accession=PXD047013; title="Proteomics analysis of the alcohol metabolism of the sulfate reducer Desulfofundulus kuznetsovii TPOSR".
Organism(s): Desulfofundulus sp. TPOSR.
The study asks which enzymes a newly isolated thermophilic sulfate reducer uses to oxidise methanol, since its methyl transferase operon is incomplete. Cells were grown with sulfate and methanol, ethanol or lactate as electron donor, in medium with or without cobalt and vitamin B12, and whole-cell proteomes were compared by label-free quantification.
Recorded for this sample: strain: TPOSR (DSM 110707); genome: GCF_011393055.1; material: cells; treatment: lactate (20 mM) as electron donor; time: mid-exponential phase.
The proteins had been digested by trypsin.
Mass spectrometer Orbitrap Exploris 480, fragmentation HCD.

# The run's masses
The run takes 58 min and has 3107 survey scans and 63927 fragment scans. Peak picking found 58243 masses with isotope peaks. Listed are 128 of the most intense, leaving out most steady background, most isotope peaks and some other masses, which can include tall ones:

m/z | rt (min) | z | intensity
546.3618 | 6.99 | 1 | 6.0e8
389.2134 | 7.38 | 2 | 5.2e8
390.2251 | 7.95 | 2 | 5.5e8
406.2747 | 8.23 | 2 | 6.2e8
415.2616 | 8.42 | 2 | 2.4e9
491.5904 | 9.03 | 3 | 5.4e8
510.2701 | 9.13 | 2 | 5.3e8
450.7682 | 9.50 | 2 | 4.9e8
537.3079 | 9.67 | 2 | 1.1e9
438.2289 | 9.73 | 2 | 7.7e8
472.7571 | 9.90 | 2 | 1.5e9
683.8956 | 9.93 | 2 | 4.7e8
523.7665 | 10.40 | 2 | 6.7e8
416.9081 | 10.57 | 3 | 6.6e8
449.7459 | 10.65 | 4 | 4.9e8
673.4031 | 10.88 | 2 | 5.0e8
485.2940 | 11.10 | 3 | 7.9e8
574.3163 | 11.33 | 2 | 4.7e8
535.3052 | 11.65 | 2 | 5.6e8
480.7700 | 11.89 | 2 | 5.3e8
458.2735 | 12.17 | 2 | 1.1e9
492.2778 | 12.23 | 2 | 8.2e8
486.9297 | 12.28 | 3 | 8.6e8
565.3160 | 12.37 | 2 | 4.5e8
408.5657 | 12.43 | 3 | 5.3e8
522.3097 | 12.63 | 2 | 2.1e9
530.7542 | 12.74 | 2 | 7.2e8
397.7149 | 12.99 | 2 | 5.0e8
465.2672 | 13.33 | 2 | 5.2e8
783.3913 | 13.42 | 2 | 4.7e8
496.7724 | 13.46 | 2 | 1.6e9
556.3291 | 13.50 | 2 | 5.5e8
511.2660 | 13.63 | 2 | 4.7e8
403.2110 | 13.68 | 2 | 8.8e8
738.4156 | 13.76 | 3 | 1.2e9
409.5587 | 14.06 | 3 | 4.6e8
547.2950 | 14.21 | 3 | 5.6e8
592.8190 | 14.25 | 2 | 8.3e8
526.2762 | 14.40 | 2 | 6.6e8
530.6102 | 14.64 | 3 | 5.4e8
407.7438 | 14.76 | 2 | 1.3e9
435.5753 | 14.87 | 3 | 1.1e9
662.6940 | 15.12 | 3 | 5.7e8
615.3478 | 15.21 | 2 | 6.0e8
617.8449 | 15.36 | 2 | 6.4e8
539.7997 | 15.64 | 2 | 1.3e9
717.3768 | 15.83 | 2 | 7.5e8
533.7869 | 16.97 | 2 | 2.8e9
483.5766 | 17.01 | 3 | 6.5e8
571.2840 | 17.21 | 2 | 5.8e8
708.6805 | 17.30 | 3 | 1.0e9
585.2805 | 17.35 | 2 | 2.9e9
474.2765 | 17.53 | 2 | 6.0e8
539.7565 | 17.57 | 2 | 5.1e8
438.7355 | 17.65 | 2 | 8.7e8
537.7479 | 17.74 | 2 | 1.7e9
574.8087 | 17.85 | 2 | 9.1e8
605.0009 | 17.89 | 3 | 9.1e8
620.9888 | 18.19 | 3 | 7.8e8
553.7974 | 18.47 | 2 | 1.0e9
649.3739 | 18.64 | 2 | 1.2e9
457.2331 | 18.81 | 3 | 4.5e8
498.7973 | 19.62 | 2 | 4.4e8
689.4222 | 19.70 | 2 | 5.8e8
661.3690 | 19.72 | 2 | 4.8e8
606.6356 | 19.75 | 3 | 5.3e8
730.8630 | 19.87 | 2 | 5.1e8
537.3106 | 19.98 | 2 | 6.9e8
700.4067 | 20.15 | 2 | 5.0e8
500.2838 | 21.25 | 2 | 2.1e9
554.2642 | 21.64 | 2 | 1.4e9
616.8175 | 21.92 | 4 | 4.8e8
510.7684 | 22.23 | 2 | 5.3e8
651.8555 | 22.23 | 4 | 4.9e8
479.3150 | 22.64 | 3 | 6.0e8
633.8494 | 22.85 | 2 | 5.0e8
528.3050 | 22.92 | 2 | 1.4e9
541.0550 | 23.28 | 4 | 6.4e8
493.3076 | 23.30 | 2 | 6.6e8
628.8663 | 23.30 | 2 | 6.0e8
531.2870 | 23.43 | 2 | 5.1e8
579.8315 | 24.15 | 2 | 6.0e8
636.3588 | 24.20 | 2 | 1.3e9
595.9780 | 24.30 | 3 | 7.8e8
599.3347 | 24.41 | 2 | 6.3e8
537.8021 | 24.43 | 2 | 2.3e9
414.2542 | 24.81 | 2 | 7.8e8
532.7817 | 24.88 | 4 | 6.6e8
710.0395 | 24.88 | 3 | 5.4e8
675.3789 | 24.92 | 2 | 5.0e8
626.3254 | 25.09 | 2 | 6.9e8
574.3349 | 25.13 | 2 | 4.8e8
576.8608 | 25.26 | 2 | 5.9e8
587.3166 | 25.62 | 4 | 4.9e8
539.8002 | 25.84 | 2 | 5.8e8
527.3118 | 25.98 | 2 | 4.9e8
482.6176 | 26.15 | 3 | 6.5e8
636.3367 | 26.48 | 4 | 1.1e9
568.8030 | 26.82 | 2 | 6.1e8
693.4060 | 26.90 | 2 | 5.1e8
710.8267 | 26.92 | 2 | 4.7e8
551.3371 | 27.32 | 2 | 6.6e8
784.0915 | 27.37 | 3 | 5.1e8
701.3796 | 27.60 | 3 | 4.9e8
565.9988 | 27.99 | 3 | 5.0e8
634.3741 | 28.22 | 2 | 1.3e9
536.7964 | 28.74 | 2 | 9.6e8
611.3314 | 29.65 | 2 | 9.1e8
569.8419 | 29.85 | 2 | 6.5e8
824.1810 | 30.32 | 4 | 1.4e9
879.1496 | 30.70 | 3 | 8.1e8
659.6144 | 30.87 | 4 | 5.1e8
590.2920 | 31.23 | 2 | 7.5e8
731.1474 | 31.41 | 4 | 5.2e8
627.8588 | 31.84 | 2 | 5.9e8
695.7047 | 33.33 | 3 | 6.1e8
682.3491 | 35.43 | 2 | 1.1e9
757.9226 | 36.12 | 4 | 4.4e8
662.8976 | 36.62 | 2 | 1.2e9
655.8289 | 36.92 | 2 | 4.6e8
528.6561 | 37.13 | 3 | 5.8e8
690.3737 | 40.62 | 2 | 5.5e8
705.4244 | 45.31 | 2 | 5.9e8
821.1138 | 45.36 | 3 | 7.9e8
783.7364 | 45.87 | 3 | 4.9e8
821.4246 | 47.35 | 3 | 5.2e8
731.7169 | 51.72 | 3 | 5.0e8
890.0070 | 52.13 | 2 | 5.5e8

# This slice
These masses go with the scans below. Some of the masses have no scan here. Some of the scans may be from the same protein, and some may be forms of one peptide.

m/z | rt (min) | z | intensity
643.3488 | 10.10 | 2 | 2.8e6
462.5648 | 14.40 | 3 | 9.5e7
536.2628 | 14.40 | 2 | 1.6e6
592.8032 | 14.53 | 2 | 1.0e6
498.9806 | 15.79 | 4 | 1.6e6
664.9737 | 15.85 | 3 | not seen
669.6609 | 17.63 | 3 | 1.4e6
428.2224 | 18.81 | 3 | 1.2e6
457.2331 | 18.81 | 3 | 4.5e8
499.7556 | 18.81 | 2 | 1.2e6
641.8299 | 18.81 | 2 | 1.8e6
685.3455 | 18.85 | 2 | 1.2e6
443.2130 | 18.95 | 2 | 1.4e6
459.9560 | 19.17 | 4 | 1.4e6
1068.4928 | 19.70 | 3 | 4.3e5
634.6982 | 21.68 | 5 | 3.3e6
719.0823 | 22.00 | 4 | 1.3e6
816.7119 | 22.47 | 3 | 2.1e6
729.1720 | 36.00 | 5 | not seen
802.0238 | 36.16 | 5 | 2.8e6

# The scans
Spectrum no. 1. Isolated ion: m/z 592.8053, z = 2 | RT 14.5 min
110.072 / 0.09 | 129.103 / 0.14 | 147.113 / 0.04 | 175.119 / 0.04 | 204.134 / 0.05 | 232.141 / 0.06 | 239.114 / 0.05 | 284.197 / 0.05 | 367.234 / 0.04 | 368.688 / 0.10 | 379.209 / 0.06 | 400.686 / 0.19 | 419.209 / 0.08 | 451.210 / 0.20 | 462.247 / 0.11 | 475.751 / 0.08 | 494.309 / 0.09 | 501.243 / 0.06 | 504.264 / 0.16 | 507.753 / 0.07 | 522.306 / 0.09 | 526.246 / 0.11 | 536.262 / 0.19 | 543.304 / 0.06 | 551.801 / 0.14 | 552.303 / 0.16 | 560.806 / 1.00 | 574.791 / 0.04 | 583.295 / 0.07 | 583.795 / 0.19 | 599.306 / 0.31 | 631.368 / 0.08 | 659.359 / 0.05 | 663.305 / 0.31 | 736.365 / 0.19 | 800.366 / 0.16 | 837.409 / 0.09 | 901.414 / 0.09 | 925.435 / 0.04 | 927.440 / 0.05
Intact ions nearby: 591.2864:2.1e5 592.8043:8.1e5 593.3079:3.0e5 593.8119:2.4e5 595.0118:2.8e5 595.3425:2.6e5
Peak annotations: 175.119 = y1, 232.141 = y2, 379.209 = y3, 526.246 = y4, 663.305 = y5, 800.366 = y6, 400.686 = y6++, 901.414 = y7, 451.210 = y7++, 507.753 = y8++, 536.262 = y9++, 284.197 = b3, 522.306 = b5, 659.359 = b6, 462.247 = y4-CH4SO, 599.306 = y5-CH4SO, 736.365 = y6-CH4SO, 368.688 = y6-CH4SO++, 837.409 = y7-CH4SO, 419.209 = y7-CH4SO++, 475.751 = y8-CH4SO++, 504.264 = y9-CH4SO++, 367.234 = b4-H2O, 494.309 = a5, 631.368 = a6, 560.806 = precursor-CH4SO++, 583.795 = precursor-H2O++, 110.072 = imm(H)
ID: LGLTHHM(ox)FGR
ID confidence: 99%
From: sulfate adenylyltransferase (SAMN02745219_03055, A0A1M6L4S9, Desulfofundulus thermosubterraneus)

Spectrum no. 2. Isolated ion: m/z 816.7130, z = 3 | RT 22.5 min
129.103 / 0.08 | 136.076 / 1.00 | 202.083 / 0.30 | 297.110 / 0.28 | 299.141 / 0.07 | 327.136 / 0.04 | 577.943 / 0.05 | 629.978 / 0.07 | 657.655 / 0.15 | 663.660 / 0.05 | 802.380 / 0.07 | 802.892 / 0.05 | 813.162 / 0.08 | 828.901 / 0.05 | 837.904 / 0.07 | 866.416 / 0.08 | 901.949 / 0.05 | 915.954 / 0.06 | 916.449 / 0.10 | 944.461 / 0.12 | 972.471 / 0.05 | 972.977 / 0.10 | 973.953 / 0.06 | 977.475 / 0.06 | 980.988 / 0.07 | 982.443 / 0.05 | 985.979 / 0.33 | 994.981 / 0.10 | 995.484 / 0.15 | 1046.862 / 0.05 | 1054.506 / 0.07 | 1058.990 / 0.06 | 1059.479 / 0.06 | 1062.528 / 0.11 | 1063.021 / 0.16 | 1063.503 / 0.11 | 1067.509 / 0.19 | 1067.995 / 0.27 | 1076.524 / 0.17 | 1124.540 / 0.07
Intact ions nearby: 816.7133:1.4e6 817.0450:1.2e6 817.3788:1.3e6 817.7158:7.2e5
Peak annotations: 297.110 = y2, 982.443 = y9, 202.083 = b2, 802.380 = b14++, 837.904 = b15++, 866.416 = b16++, 915.954 = b17++, 944.461 = b18++, 994.981 = b19++, 1076.524 = b20++, 1058.990 = y19-NH3++, 828.901 = b15-H2O++, 985.979 = b19-H2O++, 1067.509 = b20-H2O++, 1067.995 = b20-NH3++, 299.141 = YY-CO internal, 327.136 = YY internal, 136.076 = imm(Y), 916.449 = b17++ isotope, 995.484 = b19++ isotope
ID: SNLGLTHHMFGRDHAGVGTYYD
ID confidence: 90%
From: sulfate adenylyltransferase (SAMN02745219_03055, A0A1M6L4S9, Desulfofundulus thermosubterraneus)

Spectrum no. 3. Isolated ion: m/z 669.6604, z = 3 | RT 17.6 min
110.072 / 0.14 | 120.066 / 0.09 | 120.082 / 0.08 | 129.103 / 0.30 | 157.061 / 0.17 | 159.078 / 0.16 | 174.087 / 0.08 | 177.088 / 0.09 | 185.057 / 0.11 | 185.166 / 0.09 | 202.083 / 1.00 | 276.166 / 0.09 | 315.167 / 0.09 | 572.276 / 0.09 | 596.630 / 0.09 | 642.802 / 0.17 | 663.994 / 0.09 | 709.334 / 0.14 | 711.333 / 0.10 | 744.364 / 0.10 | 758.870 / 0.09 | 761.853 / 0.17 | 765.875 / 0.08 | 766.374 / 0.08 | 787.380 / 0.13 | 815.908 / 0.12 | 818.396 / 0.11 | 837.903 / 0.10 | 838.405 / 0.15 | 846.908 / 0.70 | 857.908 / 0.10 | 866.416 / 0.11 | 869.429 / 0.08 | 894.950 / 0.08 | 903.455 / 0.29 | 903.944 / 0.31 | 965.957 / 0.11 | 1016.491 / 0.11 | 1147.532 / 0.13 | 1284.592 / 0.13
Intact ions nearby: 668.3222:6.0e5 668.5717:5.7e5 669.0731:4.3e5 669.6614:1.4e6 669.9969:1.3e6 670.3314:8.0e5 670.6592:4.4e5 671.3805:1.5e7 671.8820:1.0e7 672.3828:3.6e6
Against scan 2, this peptide measures about 441.16 Da lighter. Recurring here: that scan's b2, b15++ and b16++.
Peak annotations: 120.066 = y1, 177.088 = y2, 869.429 = y9, 1016.491 = y10, 1147.532 = y11, 1284.592 = y12, 642.802 = y12++, 711.333 = y13++, 761.853 = y14++, 818.396 = y15++, 846.908 = y16++, 903.455 = y17++, 202.083 = b2, 315.167 = b3, 837.903 = b15++, 866.416 = b16++, 159.078 = y2-H2O, 838.405 = y16-NH3++, 894.950 = y17-NH3++, 185.057 = b2-NH3, 857.908 = b16-NH3++, 174.087 = a2, 663.994 = precursor-NH3+++, 110.072 = imm(H), 120.082 = imm(F)
ID: SNLGLTHHMFGRDHAGVGT
ID confidence: 99%
From: sulfate adenylyltransferase (SAMN02745219_03055, A0A1M6L4S9, Desulfofundulus thermosubterraneus)

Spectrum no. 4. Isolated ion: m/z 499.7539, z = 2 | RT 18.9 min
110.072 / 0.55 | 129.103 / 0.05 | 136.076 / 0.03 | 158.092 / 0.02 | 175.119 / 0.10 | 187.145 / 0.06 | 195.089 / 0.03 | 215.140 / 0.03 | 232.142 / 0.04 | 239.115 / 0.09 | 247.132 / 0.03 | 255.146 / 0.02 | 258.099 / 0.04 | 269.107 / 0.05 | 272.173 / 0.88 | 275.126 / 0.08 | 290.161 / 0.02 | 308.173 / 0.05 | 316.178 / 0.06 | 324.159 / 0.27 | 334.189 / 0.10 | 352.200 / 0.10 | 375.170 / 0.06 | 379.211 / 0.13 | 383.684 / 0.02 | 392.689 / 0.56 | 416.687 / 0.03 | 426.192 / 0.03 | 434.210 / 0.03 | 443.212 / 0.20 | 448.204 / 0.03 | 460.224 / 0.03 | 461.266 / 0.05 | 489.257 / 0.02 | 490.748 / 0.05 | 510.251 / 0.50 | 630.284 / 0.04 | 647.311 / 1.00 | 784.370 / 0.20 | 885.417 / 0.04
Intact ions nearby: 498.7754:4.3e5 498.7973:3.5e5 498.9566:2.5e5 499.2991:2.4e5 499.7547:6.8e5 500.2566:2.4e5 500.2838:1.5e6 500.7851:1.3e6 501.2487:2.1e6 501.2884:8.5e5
Relative to scan 1, the neutral mass is about 186.10 Da lighter. Shared peaks include that scan's y1, y2 and y3. Shifted by that mass, divided by the ion's charge: that scan's y9++ to 443.212 (y7++ here).
Peak annotations: 175.119 = y1, 232.142 = y2, 379.211 = y3, 510.251 = y4, 647.311 = y5, 324.159 = y5++, 784.370 = y6, 392.689 = y6++, 885.417 = y7, 443.212 = y7++, 215.140 = b2, 352.200 = b3, 489.257 = b4, 158.092 = y1-NH3, 630.284 = y5-NH3, 434.210 = y7-H2O++, 334.189 = b3-H2O, 187.145 = a2, 461.266 = a4, 490.748 = precursor-H2O++, 239.115 = TH internal, 247.132 = HH-CO internal, 269.107 = HM internal, 275.126 = HH internal, 110.072 = imm(H)
ID: LTHHMFGR
ID confidence: 99%
From: sulfate adenylyltransferase (SAMN02745219_03055, A0A1M6L4S9, Desulfofundulus thermosubterraneus)

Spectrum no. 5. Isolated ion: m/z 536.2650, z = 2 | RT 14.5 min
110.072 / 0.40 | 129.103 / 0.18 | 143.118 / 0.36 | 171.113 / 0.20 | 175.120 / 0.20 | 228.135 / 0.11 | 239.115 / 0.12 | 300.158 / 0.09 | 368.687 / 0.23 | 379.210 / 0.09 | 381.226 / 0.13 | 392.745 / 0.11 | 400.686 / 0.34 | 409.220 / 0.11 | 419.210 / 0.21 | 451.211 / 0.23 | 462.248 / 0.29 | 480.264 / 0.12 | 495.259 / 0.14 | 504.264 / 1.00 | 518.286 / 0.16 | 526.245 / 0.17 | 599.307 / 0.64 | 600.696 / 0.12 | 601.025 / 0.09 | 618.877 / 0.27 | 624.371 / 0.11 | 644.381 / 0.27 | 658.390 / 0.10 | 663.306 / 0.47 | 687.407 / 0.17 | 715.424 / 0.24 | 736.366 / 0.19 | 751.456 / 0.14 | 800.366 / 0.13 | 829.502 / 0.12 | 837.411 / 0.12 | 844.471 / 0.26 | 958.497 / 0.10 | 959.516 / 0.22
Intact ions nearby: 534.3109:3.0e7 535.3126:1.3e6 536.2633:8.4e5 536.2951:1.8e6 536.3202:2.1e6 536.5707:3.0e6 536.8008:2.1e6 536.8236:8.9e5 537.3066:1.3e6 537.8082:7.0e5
Relative to scan 1, this peptide measures about 113.08 Da lighter. Shared peaks include scan 1's y1, y3, y4, y5, y6, y6++ and y7++. Shifted by that mass: that scan's b3 to 171.113 (b2 here), b5 to 409.220 (b4 here).
Peak annotations: 175.120 = y1, 379.210 = y3, 526.245 = y4, 663.306 = y5, 800.366 = y6, 400.686 = y6++, 451.211 = y7++, 171.113 = b2, 409.220 = b4, 462.248 = y4-CH4SO, 599.307 = y5-CH4SO, 736.366 = y6-CH4SO, 368.687 = y6-CH4SO++, 837.411 = y7-CH4SO, 419.210 = y7-CH4SO++, 143.118 = a2, 381.226 = a4, 504.264 = precursor-CH4SO++, 110.072 = imm(H)
ID: GLTHHM(ox)FGR
ID confidence: 98%
From: sulfate adenylyltransferase (SAMN02745219_03055, A0A1M6L4S9, Desulfofundulus thermosubterraneus)

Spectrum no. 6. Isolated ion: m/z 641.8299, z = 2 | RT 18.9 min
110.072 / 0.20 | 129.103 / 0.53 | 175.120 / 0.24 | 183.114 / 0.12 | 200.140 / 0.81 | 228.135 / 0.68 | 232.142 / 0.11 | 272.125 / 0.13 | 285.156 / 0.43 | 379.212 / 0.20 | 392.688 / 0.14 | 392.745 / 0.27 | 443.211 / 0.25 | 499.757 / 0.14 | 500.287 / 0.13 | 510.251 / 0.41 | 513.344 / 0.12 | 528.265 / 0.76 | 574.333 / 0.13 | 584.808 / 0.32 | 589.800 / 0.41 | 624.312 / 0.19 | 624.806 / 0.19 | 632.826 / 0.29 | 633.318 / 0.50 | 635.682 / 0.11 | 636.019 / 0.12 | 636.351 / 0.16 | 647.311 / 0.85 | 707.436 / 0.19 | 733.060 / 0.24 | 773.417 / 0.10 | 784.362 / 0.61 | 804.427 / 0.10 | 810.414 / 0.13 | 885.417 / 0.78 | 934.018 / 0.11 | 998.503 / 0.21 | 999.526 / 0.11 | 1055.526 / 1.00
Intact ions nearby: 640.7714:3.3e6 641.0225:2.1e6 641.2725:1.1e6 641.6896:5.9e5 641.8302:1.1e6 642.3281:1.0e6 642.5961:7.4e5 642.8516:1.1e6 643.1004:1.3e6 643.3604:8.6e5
Compared with scan 4, this peptide measures about 284.15 Da heavier. The two peak together, so the shorter may have broken off the longer in the ion source. Shared peaks include scan 4's y2, y3, y4, y5, y6, y6++, y7 and y7++. Moved by the same mass: scan 4's b3 to 636.351 (b6 here), b4 to 773.417 (b7 here).
Peak annotations: 175.120 = y1, 232.142 = y2, 379.212 = y3, 510.251 = y4, 647.311 = y5, 784.362 = y6, 392.688 = y6++, 885.417 = y7, 443.211 = y7++, 998.503 = y8, 499.757 = y8++, 1055.526 = y9, 528.265 = y9++, 584.808 = y10++, 228.135 = b2, 285.156 = b3, 636.351 = b6, 773.417 = b7, 200.140 = a2, 632.826 = precursor-H2O++, 633.318 = precursor-NH3++, 110.072 = imm(H)
ID: NLGLTHHMFGR
ID confidence: 99%
From: sulfate adenylyltransferase (SAMN02745219_03055, A0A1M6L4S9, Desulfofundulus thermosubterraneus)

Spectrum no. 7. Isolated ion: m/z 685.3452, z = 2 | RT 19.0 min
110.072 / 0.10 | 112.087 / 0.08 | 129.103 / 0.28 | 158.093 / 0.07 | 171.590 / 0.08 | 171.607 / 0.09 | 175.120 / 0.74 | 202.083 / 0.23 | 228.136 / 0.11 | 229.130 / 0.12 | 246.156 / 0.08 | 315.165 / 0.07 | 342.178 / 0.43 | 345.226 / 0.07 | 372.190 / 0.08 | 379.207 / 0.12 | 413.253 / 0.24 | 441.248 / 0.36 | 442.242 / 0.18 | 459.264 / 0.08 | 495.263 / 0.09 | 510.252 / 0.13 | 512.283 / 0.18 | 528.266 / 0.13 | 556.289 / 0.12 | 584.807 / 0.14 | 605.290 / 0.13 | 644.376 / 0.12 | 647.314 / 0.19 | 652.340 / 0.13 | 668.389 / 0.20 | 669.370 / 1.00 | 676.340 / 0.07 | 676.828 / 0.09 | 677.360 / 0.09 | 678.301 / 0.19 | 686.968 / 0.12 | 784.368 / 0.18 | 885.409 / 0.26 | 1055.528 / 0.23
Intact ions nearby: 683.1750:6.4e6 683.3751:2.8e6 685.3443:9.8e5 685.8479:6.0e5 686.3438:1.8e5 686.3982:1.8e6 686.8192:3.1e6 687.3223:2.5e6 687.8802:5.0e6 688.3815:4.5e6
Compared with scan 6, this peptide measures about 87.03 Da heavier. Shared peaks include that scan's y3, y4, y5, y6, y7, y9, y9++ and y10++. Shifted by that mass: scan 6's b2 to 315.165 (b3 here), b3 to 372.190 (b4 here).
Peak annotations: 175.120 = y1, 379.207 = y3, 510.252 = y4, 647.314 = y5, 784.368 = y6, 885.409 = y7, 1055.528 = y9, 528.266 = y9++, 584.807 = y10++, 202.083 = b2, 315.165 = b3, 372.190 = b4, 158.093 = y1-NH3, 676.340 = precursor-H2O++, 676.828 = precursor-NH3++, 110.072 = imm(H), 112.087 = imm(R-NH3)
ID: SNLGLTHHMFGR
ID confidence: 99%
From: sulfate adenylyltransferase (SAMN02745219_03055, A0A1M6L4S9, Desulfofundulus thermosubterraneus)

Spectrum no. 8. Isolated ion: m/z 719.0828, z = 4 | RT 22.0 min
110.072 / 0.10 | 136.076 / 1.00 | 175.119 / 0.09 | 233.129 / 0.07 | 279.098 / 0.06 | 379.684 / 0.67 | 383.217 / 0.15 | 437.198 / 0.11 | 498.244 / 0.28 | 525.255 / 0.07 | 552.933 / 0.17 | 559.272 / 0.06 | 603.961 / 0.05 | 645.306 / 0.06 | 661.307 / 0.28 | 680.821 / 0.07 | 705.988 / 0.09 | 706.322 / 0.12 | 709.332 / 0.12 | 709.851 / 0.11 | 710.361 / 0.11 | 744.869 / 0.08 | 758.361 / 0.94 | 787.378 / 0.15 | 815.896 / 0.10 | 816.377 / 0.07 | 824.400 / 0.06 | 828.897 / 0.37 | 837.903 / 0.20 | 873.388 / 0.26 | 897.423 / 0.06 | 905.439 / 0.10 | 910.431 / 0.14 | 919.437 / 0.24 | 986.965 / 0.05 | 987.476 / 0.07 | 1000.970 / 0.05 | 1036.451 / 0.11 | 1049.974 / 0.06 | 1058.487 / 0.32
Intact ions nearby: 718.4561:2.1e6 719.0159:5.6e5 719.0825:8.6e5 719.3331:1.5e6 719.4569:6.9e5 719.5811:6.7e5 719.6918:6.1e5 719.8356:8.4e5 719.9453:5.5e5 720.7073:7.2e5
Peak annotations: 175.119 = y1, 383.217 = y3, 498.244 = y4, 661.307 = y5, 758.361 = y6, 379.684 = y6++, 873.388 = y7, 437.198 = y7++, 1036.451 = y8, 645.306 = b11++, 680.821 = b12++, 709.332 = b13++, 787.378 = b15++, 525.255 = b15+++, 837.903 = b16++, 919.437 = b17++, 1000.970 = b18++, 1058.487 = b19++, 705.988 = b19+++, 828.897 = b16-H2O++, 910.431 = b17-H2O++, 1049.974 = b19-NH3++, 279.098 = YD internal, 110.072 = imm(H), 136.076 = imm(Y), 706.322 = b19+++ isotope
ID: GLTHHMFGRDHAGVGTYYDPYDAHR
ID confidence: 99%
From: sulfate adenylyltransferase (SAMN02745219_03055, A0A1M6L4S9, Desulfofundulus thermosubterraneus)

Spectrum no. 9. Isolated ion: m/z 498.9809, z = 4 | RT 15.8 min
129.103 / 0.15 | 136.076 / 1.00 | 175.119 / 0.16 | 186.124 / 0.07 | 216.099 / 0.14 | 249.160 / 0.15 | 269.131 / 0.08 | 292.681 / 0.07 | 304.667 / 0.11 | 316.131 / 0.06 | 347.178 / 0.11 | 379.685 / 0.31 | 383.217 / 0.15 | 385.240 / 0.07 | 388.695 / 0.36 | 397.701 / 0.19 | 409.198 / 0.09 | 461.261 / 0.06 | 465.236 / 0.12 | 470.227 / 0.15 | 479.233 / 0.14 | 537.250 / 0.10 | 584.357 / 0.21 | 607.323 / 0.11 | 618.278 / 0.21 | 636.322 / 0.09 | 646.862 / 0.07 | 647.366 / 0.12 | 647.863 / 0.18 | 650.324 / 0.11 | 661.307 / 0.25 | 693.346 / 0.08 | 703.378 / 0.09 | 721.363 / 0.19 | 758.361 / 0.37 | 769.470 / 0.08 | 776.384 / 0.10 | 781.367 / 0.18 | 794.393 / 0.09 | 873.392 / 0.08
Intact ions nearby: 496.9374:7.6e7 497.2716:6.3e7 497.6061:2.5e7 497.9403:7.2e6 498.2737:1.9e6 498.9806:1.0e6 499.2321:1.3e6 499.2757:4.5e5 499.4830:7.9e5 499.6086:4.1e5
Relative to scan 8, this peptide measures about 880.41 Da lighter. Recurring here: that scan's y1, y3, y5, y6, y6++ and y7. Shifted by that mass, divided by the ion's charge: scan 8's b13++ to 269.131 (b5++ here), b15++ to 347.178 (b7++ here), b16++ to 397.701 (b8++ here), b17++ to 479.233 (b9++ here), b19++ to 618.278 (b11++ here).
Peak annotations: 175.119 = y1, 383.217 = y3, 661.307 = y5, 758.361 = y6, 379.685 = y6++, 873.392 = y7, 409.198 = b3, 537.250 = b5, 269.131 = b5++, 636.322 = b6, 693.346 = b7, 347.178 = b7++, 794.393 = b8, 397.701 = b8++, 479.233 = b9++, 618.278 = b11++, 776.384 = b8-H2O, 388.695 = b8-H2O++, 470.227 = b9-H2O++, 136.076 = imm(Y)
ID: RDHAGVGTYYDPYDAHR
ID confidence: 99%
From: sulfate adenylyltransferase (SAMN02745219_03055, A0A1M6L4S9, Desulfofundulus thermosubterraneus)

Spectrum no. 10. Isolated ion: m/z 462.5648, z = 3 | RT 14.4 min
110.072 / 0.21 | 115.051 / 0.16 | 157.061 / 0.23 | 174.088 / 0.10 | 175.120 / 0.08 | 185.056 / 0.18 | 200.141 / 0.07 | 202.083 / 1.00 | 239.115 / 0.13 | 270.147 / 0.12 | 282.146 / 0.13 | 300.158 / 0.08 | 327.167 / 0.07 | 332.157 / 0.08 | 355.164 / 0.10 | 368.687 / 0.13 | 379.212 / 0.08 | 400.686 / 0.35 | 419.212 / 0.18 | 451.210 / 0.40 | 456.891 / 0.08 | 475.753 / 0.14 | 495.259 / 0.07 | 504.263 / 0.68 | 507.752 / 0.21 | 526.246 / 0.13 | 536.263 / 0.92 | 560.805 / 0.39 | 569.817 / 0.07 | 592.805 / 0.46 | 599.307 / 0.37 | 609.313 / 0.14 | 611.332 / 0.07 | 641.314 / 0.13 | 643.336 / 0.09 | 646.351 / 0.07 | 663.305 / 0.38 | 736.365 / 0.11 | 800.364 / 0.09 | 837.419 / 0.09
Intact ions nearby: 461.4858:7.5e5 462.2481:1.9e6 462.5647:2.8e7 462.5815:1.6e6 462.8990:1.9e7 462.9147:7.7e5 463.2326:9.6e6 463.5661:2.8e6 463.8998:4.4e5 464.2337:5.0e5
Relative to scan 7, the neutral mass is about 16.00 Da heavier. Recurring here: that scan's b2, y1 and y3. Moved by the same mass, divided by the ion's charge: that scan's y4 to 526.246, y5 to 663.305, y6 to 800.364, y9++ to 536.263, y10++ to 592.805.
Peak annotations: 175.120 = y1, 379.212 = y3, 526.246 = y4, 663.305 = y5, 332.157 = y5++, 800.364 = y6, 400.686 = y6++, 451.210 = y7++, 507.752 = y8++, 536.263 = y9++, 592.805 = y10++, 202.083 = b2, 599.307 = y5-CH4SO, 300.158 = y5-CH4SO++, 736.365 = y6-CH4SO, 368.687 = y6-CH4SO++, 837.419 = y7-CH4SO, 419.212 = y7-CH4SO++, 475.753 = y8-CH4SO++, 504.263 = y9-CH4SO++, 560.805 = y10-CH4SO++, 641.314 = y11-NH3++, 185.056 = b2-NH3, 355.164 = b4-NH3, 174.088 = a2, 456.891 = precursor-NH3+++, 239.115 = TH internal, 110.072 = imm(H)
ID: SNLGLTHHM(ox)FGR
ID confidence: 99%
From: sulfate adenylyltransferase (SAMN02745219_03055, A0A1M6L4S9, Desulfofundulus thermosubterraneus)

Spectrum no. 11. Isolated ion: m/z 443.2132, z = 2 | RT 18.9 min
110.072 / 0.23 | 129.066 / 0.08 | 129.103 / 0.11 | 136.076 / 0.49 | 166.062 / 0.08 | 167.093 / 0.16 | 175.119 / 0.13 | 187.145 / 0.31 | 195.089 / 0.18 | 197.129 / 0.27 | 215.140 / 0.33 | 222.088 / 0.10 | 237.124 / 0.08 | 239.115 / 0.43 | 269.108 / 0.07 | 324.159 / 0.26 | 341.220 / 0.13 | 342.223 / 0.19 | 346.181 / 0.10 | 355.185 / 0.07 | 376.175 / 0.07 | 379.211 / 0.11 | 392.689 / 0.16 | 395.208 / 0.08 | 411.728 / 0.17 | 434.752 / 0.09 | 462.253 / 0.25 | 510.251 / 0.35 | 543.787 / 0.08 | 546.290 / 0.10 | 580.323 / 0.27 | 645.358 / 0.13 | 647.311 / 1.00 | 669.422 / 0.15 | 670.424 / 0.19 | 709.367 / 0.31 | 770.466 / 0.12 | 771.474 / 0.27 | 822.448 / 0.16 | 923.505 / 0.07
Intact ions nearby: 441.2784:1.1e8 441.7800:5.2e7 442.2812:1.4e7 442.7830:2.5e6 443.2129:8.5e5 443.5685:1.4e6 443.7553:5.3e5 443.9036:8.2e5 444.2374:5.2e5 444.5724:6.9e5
Relative to scan 4, the neutral mass is about 113.08 Da lighter. The peaks in common include that scan's y1, y3, y4, y5, y5++ and y6++. Shifted by that mass: that scan's b3 to 239.115 (b2 here), b4 to 376.175 (b3 here).
Peak annotations: 175.119 = y1, 379.211 = y3, 510.251 = y4, 647.311 = y5, 324.159 = y5++, 392.689 = y6++, 239.115 = b2, 376.175 = b3, 110.072 = imm(H)
ID: THHMFGR
ID confidence: 99%
From: sulfate adenylyltransferase (SAMN02745219_03055, A0A1M6L4S9, Desulfofundulus thermosubterraneus)

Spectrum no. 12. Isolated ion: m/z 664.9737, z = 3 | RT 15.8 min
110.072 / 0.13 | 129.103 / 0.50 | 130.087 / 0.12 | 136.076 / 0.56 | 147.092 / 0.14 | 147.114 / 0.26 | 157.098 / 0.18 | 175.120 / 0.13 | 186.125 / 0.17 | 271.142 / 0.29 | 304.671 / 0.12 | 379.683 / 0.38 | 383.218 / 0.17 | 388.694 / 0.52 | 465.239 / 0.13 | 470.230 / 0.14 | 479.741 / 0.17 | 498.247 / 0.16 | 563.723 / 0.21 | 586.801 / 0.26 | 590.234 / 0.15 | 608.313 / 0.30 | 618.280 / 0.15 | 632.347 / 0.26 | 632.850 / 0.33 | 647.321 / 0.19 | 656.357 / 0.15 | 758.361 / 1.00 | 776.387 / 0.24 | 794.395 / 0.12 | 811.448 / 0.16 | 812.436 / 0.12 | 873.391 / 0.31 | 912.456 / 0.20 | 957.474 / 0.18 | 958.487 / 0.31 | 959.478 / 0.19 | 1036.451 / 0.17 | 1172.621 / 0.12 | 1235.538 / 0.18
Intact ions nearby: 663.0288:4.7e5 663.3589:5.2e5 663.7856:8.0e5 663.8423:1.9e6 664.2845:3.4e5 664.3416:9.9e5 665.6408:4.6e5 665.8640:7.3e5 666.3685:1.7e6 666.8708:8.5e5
Same neutral mass as scan 9, at another charge and at about the same time. Shared peaks include scan 9's b8, b11++, y1, y3, y6, y6++ and y7.
Peak annotations: 175.120 = y1, 383.218 = y3, 498.247 = y4, 758.361 = y6, 379.683 = y6++, 873.391 = y7, 1036.451 = y8, 794.395 = b8, 1235.538 = b11, 618.280 = b11++, 776.387 = b8-H2O, 388.694 = b8-H2O++, 470.230 = b9-H2O++, 129.103 = GV-CO internal, 157.098 = GV internal, 110.072 = imm(H), 136.076 = imm(Y)
ID: RDHAGVGTYYDPYDAHR
ID confidence: 90%
From: sulfate adenylyltransferase (SAMN02745219_03055, A0A1M6L4S9, Desulfofundulus thermosubterraneus)

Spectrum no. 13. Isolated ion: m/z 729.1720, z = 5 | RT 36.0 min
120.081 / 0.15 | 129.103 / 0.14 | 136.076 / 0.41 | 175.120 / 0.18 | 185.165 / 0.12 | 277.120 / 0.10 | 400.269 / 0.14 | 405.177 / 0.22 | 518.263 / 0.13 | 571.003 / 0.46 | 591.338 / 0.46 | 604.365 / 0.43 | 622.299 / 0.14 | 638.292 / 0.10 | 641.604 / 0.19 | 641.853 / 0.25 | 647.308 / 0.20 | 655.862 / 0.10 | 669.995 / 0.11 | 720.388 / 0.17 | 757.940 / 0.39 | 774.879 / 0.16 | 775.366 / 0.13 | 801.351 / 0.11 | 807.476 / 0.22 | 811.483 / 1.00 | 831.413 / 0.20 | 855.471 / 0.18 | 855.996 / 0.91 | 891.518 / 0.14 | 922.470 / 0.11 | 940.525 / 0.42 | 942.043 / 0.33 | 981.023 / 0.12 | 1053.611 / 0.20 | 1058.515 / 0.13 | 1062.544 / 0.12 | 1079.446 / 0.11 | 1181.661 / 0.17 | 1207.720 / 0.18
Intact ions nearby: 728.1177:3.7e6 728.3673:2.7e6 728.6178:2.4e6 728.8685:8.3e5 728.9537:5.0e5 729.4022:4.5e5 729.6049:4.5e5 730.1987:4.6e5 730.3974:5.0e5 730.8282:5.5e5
Peak annotations: 175.120 = y1, 1207.720 = y11, 604.365 = y11++, 638.292 = b7, 801.351 = b8, 1079.446 = b10, 120.081 = imm(F), 136.076 = imm(Y)
ID: DHAGVGTYYDPYDAHRIFDQIPEGALNIKPIR
ID confidence: 60%
From: sulfate adenylyltransferase (SAMN02745219_03055, A0A1M6L4S9, Desulfofundulus thermosubterraneus), if the peptide is right

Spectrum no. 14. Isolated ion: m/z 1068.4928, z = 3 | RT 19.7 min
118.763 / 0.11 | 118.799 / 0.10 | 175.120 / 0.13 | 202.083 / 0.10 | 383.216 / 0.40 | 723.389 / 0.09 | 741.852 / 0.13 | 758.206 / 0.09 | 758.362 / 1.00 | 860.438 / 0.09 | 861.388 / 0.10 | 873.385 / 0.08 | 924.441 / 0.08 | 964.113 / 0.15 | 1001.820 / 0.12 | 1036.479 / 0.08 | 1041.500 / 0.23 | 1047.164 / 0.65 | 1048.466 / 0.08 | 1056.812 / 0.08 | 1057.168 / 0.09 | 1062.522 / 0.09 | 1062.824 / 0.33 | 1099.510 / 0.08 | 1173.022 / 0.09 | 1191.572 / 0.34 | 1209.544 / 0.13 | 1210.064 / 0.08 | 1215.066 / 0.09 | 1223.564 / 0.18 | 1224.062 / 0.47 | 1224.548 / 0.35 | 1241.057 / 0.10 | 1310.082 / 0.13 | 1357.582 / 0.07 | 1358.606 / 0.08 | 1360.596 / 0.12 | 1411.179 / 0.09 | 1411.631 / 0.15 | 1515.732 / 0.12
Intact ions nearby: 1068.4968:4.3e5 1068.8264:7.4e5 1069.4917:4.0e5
Relative to scan 10, this peptide measures about 1817.78 Da heavier. Shared peaks include scan 10's b2 and y1. Shifted by that mass, divided by the ion's charge: that scan's y5++ to 1241.057 (y21++ here).
Peak annotations: 175.120 = y1, 383.216 = y3, 758.362 = y6, 873.385 = y7, 1357.582 = y11, 861.388 = y15++, 1241.057 = y21++, 202.083 = b2, 723.389 = b7, 860.438 = b8, 741.852 = b13++, 1223.564 = b22++, 1047.164 = precursor-CH4SO+++, 1062.824 = precursor-NH3+++, 1224.062 = b22++ isotope
ID: SNLGLTHHM(ox)FGRDHAGVGTYYDPYDAHR
ID confidence: 90%
From: sulfate adenylyltransferase (SAMN02745219_03055, A0A1M6L4S9, Desulfofundulus thermosubterraneus)

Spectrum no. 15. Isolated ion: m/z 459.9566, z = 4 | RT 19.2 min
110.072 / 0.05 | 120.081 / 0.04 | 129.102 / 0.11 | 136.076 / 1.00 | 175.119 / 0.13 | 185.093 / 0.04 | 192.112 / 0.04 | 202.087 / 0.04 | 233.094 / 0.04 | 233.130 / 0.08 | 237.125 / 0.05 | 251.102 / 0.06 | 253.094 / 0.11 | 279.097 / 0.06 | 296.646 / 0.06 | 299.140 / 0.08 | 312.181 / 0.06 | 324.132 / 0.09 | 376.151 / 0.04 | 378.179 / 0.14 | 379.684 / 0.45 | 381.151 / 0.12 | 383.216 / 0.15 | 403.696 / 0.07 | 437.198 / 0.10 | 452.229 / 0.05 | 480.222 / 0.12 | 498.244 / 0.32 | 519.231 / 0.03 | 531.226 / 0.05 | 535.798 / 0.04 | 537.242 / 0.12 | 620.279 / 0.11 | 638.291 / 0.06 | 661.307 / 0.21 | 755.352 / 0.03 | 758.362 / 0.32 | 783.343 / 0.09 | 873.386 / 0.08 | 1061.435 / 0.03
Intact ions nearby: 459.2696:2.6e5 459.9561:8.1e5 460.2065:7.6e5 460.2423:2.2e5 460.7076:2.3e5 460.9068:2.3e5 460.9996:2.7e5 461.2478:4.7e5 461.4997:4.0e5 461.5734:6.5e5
Compared with scan 9, this peptide measures about 156.10 Da lighter. Shared peaks include that scan's y1, y3, y5, y6, y6++ and y7. Moved by the same mass: that scan's b3 to 253.094 (b2 here), b5 to 381.151 (b4 here), b6 to 480.222 (b5 here), b7 to 537.242 (b6 here), b8 to 638.291 (b7 here).
Peak annotations: 175.119 = y1, 312.181 = y2, 383.216 = y3, 192.112 = y3++, 498.244 = y4, 661.307 = y5, 758.362 = y6, 379.684 = y6++, 873.386 = y7, 437.198 = y7++, 253.094 = b2, 324.132 = b3, 381.151 = b4, 480.222 = b5, 537.242 = b6, 638.291 = b7, 519.231 = b6-H2O, 620.279 = b7-H2O, 783.343 = b8-H2O, 1061.435 = b10-H2O, 531.226 = b10-H2O++, 452.229 = a5, 251.102 = YD-CO internal, 279.097 = YD internal, 376.151 = YDP internal, 110.072 = imm(H), 136.076 = imm(Y)
ID: DHAGVGTYYDPYDAHR
ID confidence: 99%
From: sulfate adenylyltransferase (SAMN02745219_03055, A0A1M6L4S9, Desulfofundulus thermosubterraneus)

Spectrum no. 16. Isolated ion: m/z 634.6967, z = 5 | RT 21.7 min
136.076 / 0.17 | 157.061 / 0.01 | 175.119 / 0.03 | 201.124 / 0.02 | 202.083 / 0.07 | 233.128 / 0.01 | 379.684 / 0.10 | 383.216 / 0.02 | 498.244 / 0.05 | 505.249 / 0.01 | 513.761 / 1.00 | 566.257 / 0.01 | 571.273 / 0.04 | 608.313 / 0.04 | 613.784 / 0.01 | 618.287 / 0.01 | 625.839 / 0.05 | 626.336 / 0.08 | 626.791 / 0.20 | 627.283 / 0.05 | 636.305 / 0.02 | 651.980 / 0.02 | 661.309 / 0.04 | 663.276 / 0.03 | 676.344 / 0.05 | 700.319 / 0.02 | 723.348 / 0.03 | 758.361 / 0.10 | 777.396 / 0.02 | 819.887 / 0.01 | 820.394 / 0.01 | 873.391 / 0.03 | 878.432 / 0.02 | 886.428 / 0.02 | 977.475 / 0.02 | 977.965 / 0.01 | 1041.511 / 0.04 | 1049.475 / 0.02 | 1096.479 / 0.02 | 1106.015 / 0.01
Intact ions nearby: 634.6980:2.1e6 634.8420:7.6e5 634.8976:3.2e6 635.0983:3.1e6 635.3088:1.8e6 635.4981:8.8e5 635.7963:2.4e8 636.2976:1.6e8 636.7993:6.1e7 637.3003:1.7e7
Peak annotations: 175.119 = y1, 383.216 = y3, 498.244 = y4, 661.309 = y5, 758.361 = y6, 379.684 = y6++, 873.391 = y7, 202.083 = b2, 676.344 = b12++, 136.076 = imm(Y)
ID: SNLGLTHHMFGRDHAGVGT(-h2o)YYDPYDAHR
ID confidence: 15%
Alternatives: SNLGLTHHMFGRD(-h2o)HAGVGTYYDPYDAHR (15%); SNLGLT(-h2o)HHMFGRDHAGVGTYYDPYDAHR (5%)
Positional isomers that this scan does not fully resolve.
From: sulfate adenylyltransferase (SAMN02745219_03055, A0A1M6L4S9, Desulfofundulus thermosubterraneus), if the peptide is right

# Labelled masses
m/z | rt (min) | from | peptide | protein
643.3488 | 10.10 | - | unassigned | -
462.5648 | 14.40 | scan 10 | SNLGLTHHM(ox)FGR | sulfate adenylyltransferase (A0A1M6L4S9)
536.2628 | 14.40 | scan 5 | GLTHHM(ox)FGR | sulfate adenylyltransferase (A0A1M6L4S9)
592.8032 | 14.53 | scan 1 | LGLTHHM(ox)FGR | sulfate adenylyltransferase (A0A1M6L4S9)
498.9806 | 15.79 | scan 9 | RDHAGVGTYYDPYDAHR | sulfate adenylyltransferase (A0A1M6L4S9)
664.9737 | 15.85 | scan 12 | RDHAGVGTYYDPYDAHR | sulfate adenylyltransferase (A0A1M6L4S9)
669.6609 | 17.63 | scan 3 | SNLGLTHHMFGRDHAGVGT | sulfate adenylyltransferase (A0A1M6L4S9)
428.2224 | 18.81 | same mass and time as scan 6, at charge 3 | NLGLTHHMFGR | sulfate adenylyltransferase (A0A1M6L4S9)
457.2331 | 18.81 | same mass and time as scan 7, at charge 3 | SNLGLTHHMFGR | sulfate adenylyltransferase (A0A1M6L4S9)
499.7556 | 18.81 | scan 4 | LTHHMFGR | sulfate adenylyltransferase (A0A1M6L4S9)
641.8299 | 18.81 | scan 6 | NLGLTHHMFGR | sulfate adenylyltransferase (A0A1M6L4S9)
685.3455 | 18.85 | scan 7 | SNLGLTHHMFGR | sulfate adenylyltransferase (A0A1M6L4S9)
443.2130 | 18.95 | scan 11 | THHMFGR | sulfate adenylyltransferase (A0A1M6L4S9)
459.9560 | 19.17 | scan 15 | DHAGVGTYYDPYDAHR | sulfate adenylyltransferase (A0A1M6L4S9)
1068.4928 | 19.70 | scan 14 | SNLGLTHHM(ox)FGRDHAGVGTYYDPYDAHR | sulfate adenylyltransferase (A0A1M6L4S9)
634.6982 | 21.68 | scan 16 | SNLGLTHHMFGRDHAGVGT(-h2o)YYDPYDAHR (only a guess) | sulfate adenylyltransferase (A0A1M6L4S9), if the peptide is right
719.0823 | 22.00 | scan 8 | GLTHHMFGRDHAGVGTYYDPYDAHR | sulfate adenylyltransferase (A0A1M6L4S9)
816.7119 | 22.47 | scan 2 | SNLGLTHHMFGRDHAGVGTYYD | sulfate adenylyltransferase (A0A1M6L4S9)
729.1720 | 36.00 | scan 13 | DHAGVGTYYDPYDAHRIFDQIPEGALNIKPIR (uncertain) | sulfate adenylyltransferase (A0A1M6L4S9), if the peptide is right
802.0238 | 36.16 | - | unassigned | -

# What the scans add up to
- Scans 1, 2, 3, 4, 5, 6, 7, 8, 9, 10, 11, 12, 14 and 15: 12 peptides of sulfate adenylyltransferase (SAMN02745219_03055, A0A1M6L4S9, Desulfofundulus thermosubterraneus). These scans cover residues 288-315 of its 420 residues. Scans 13 and 16 may belong here too.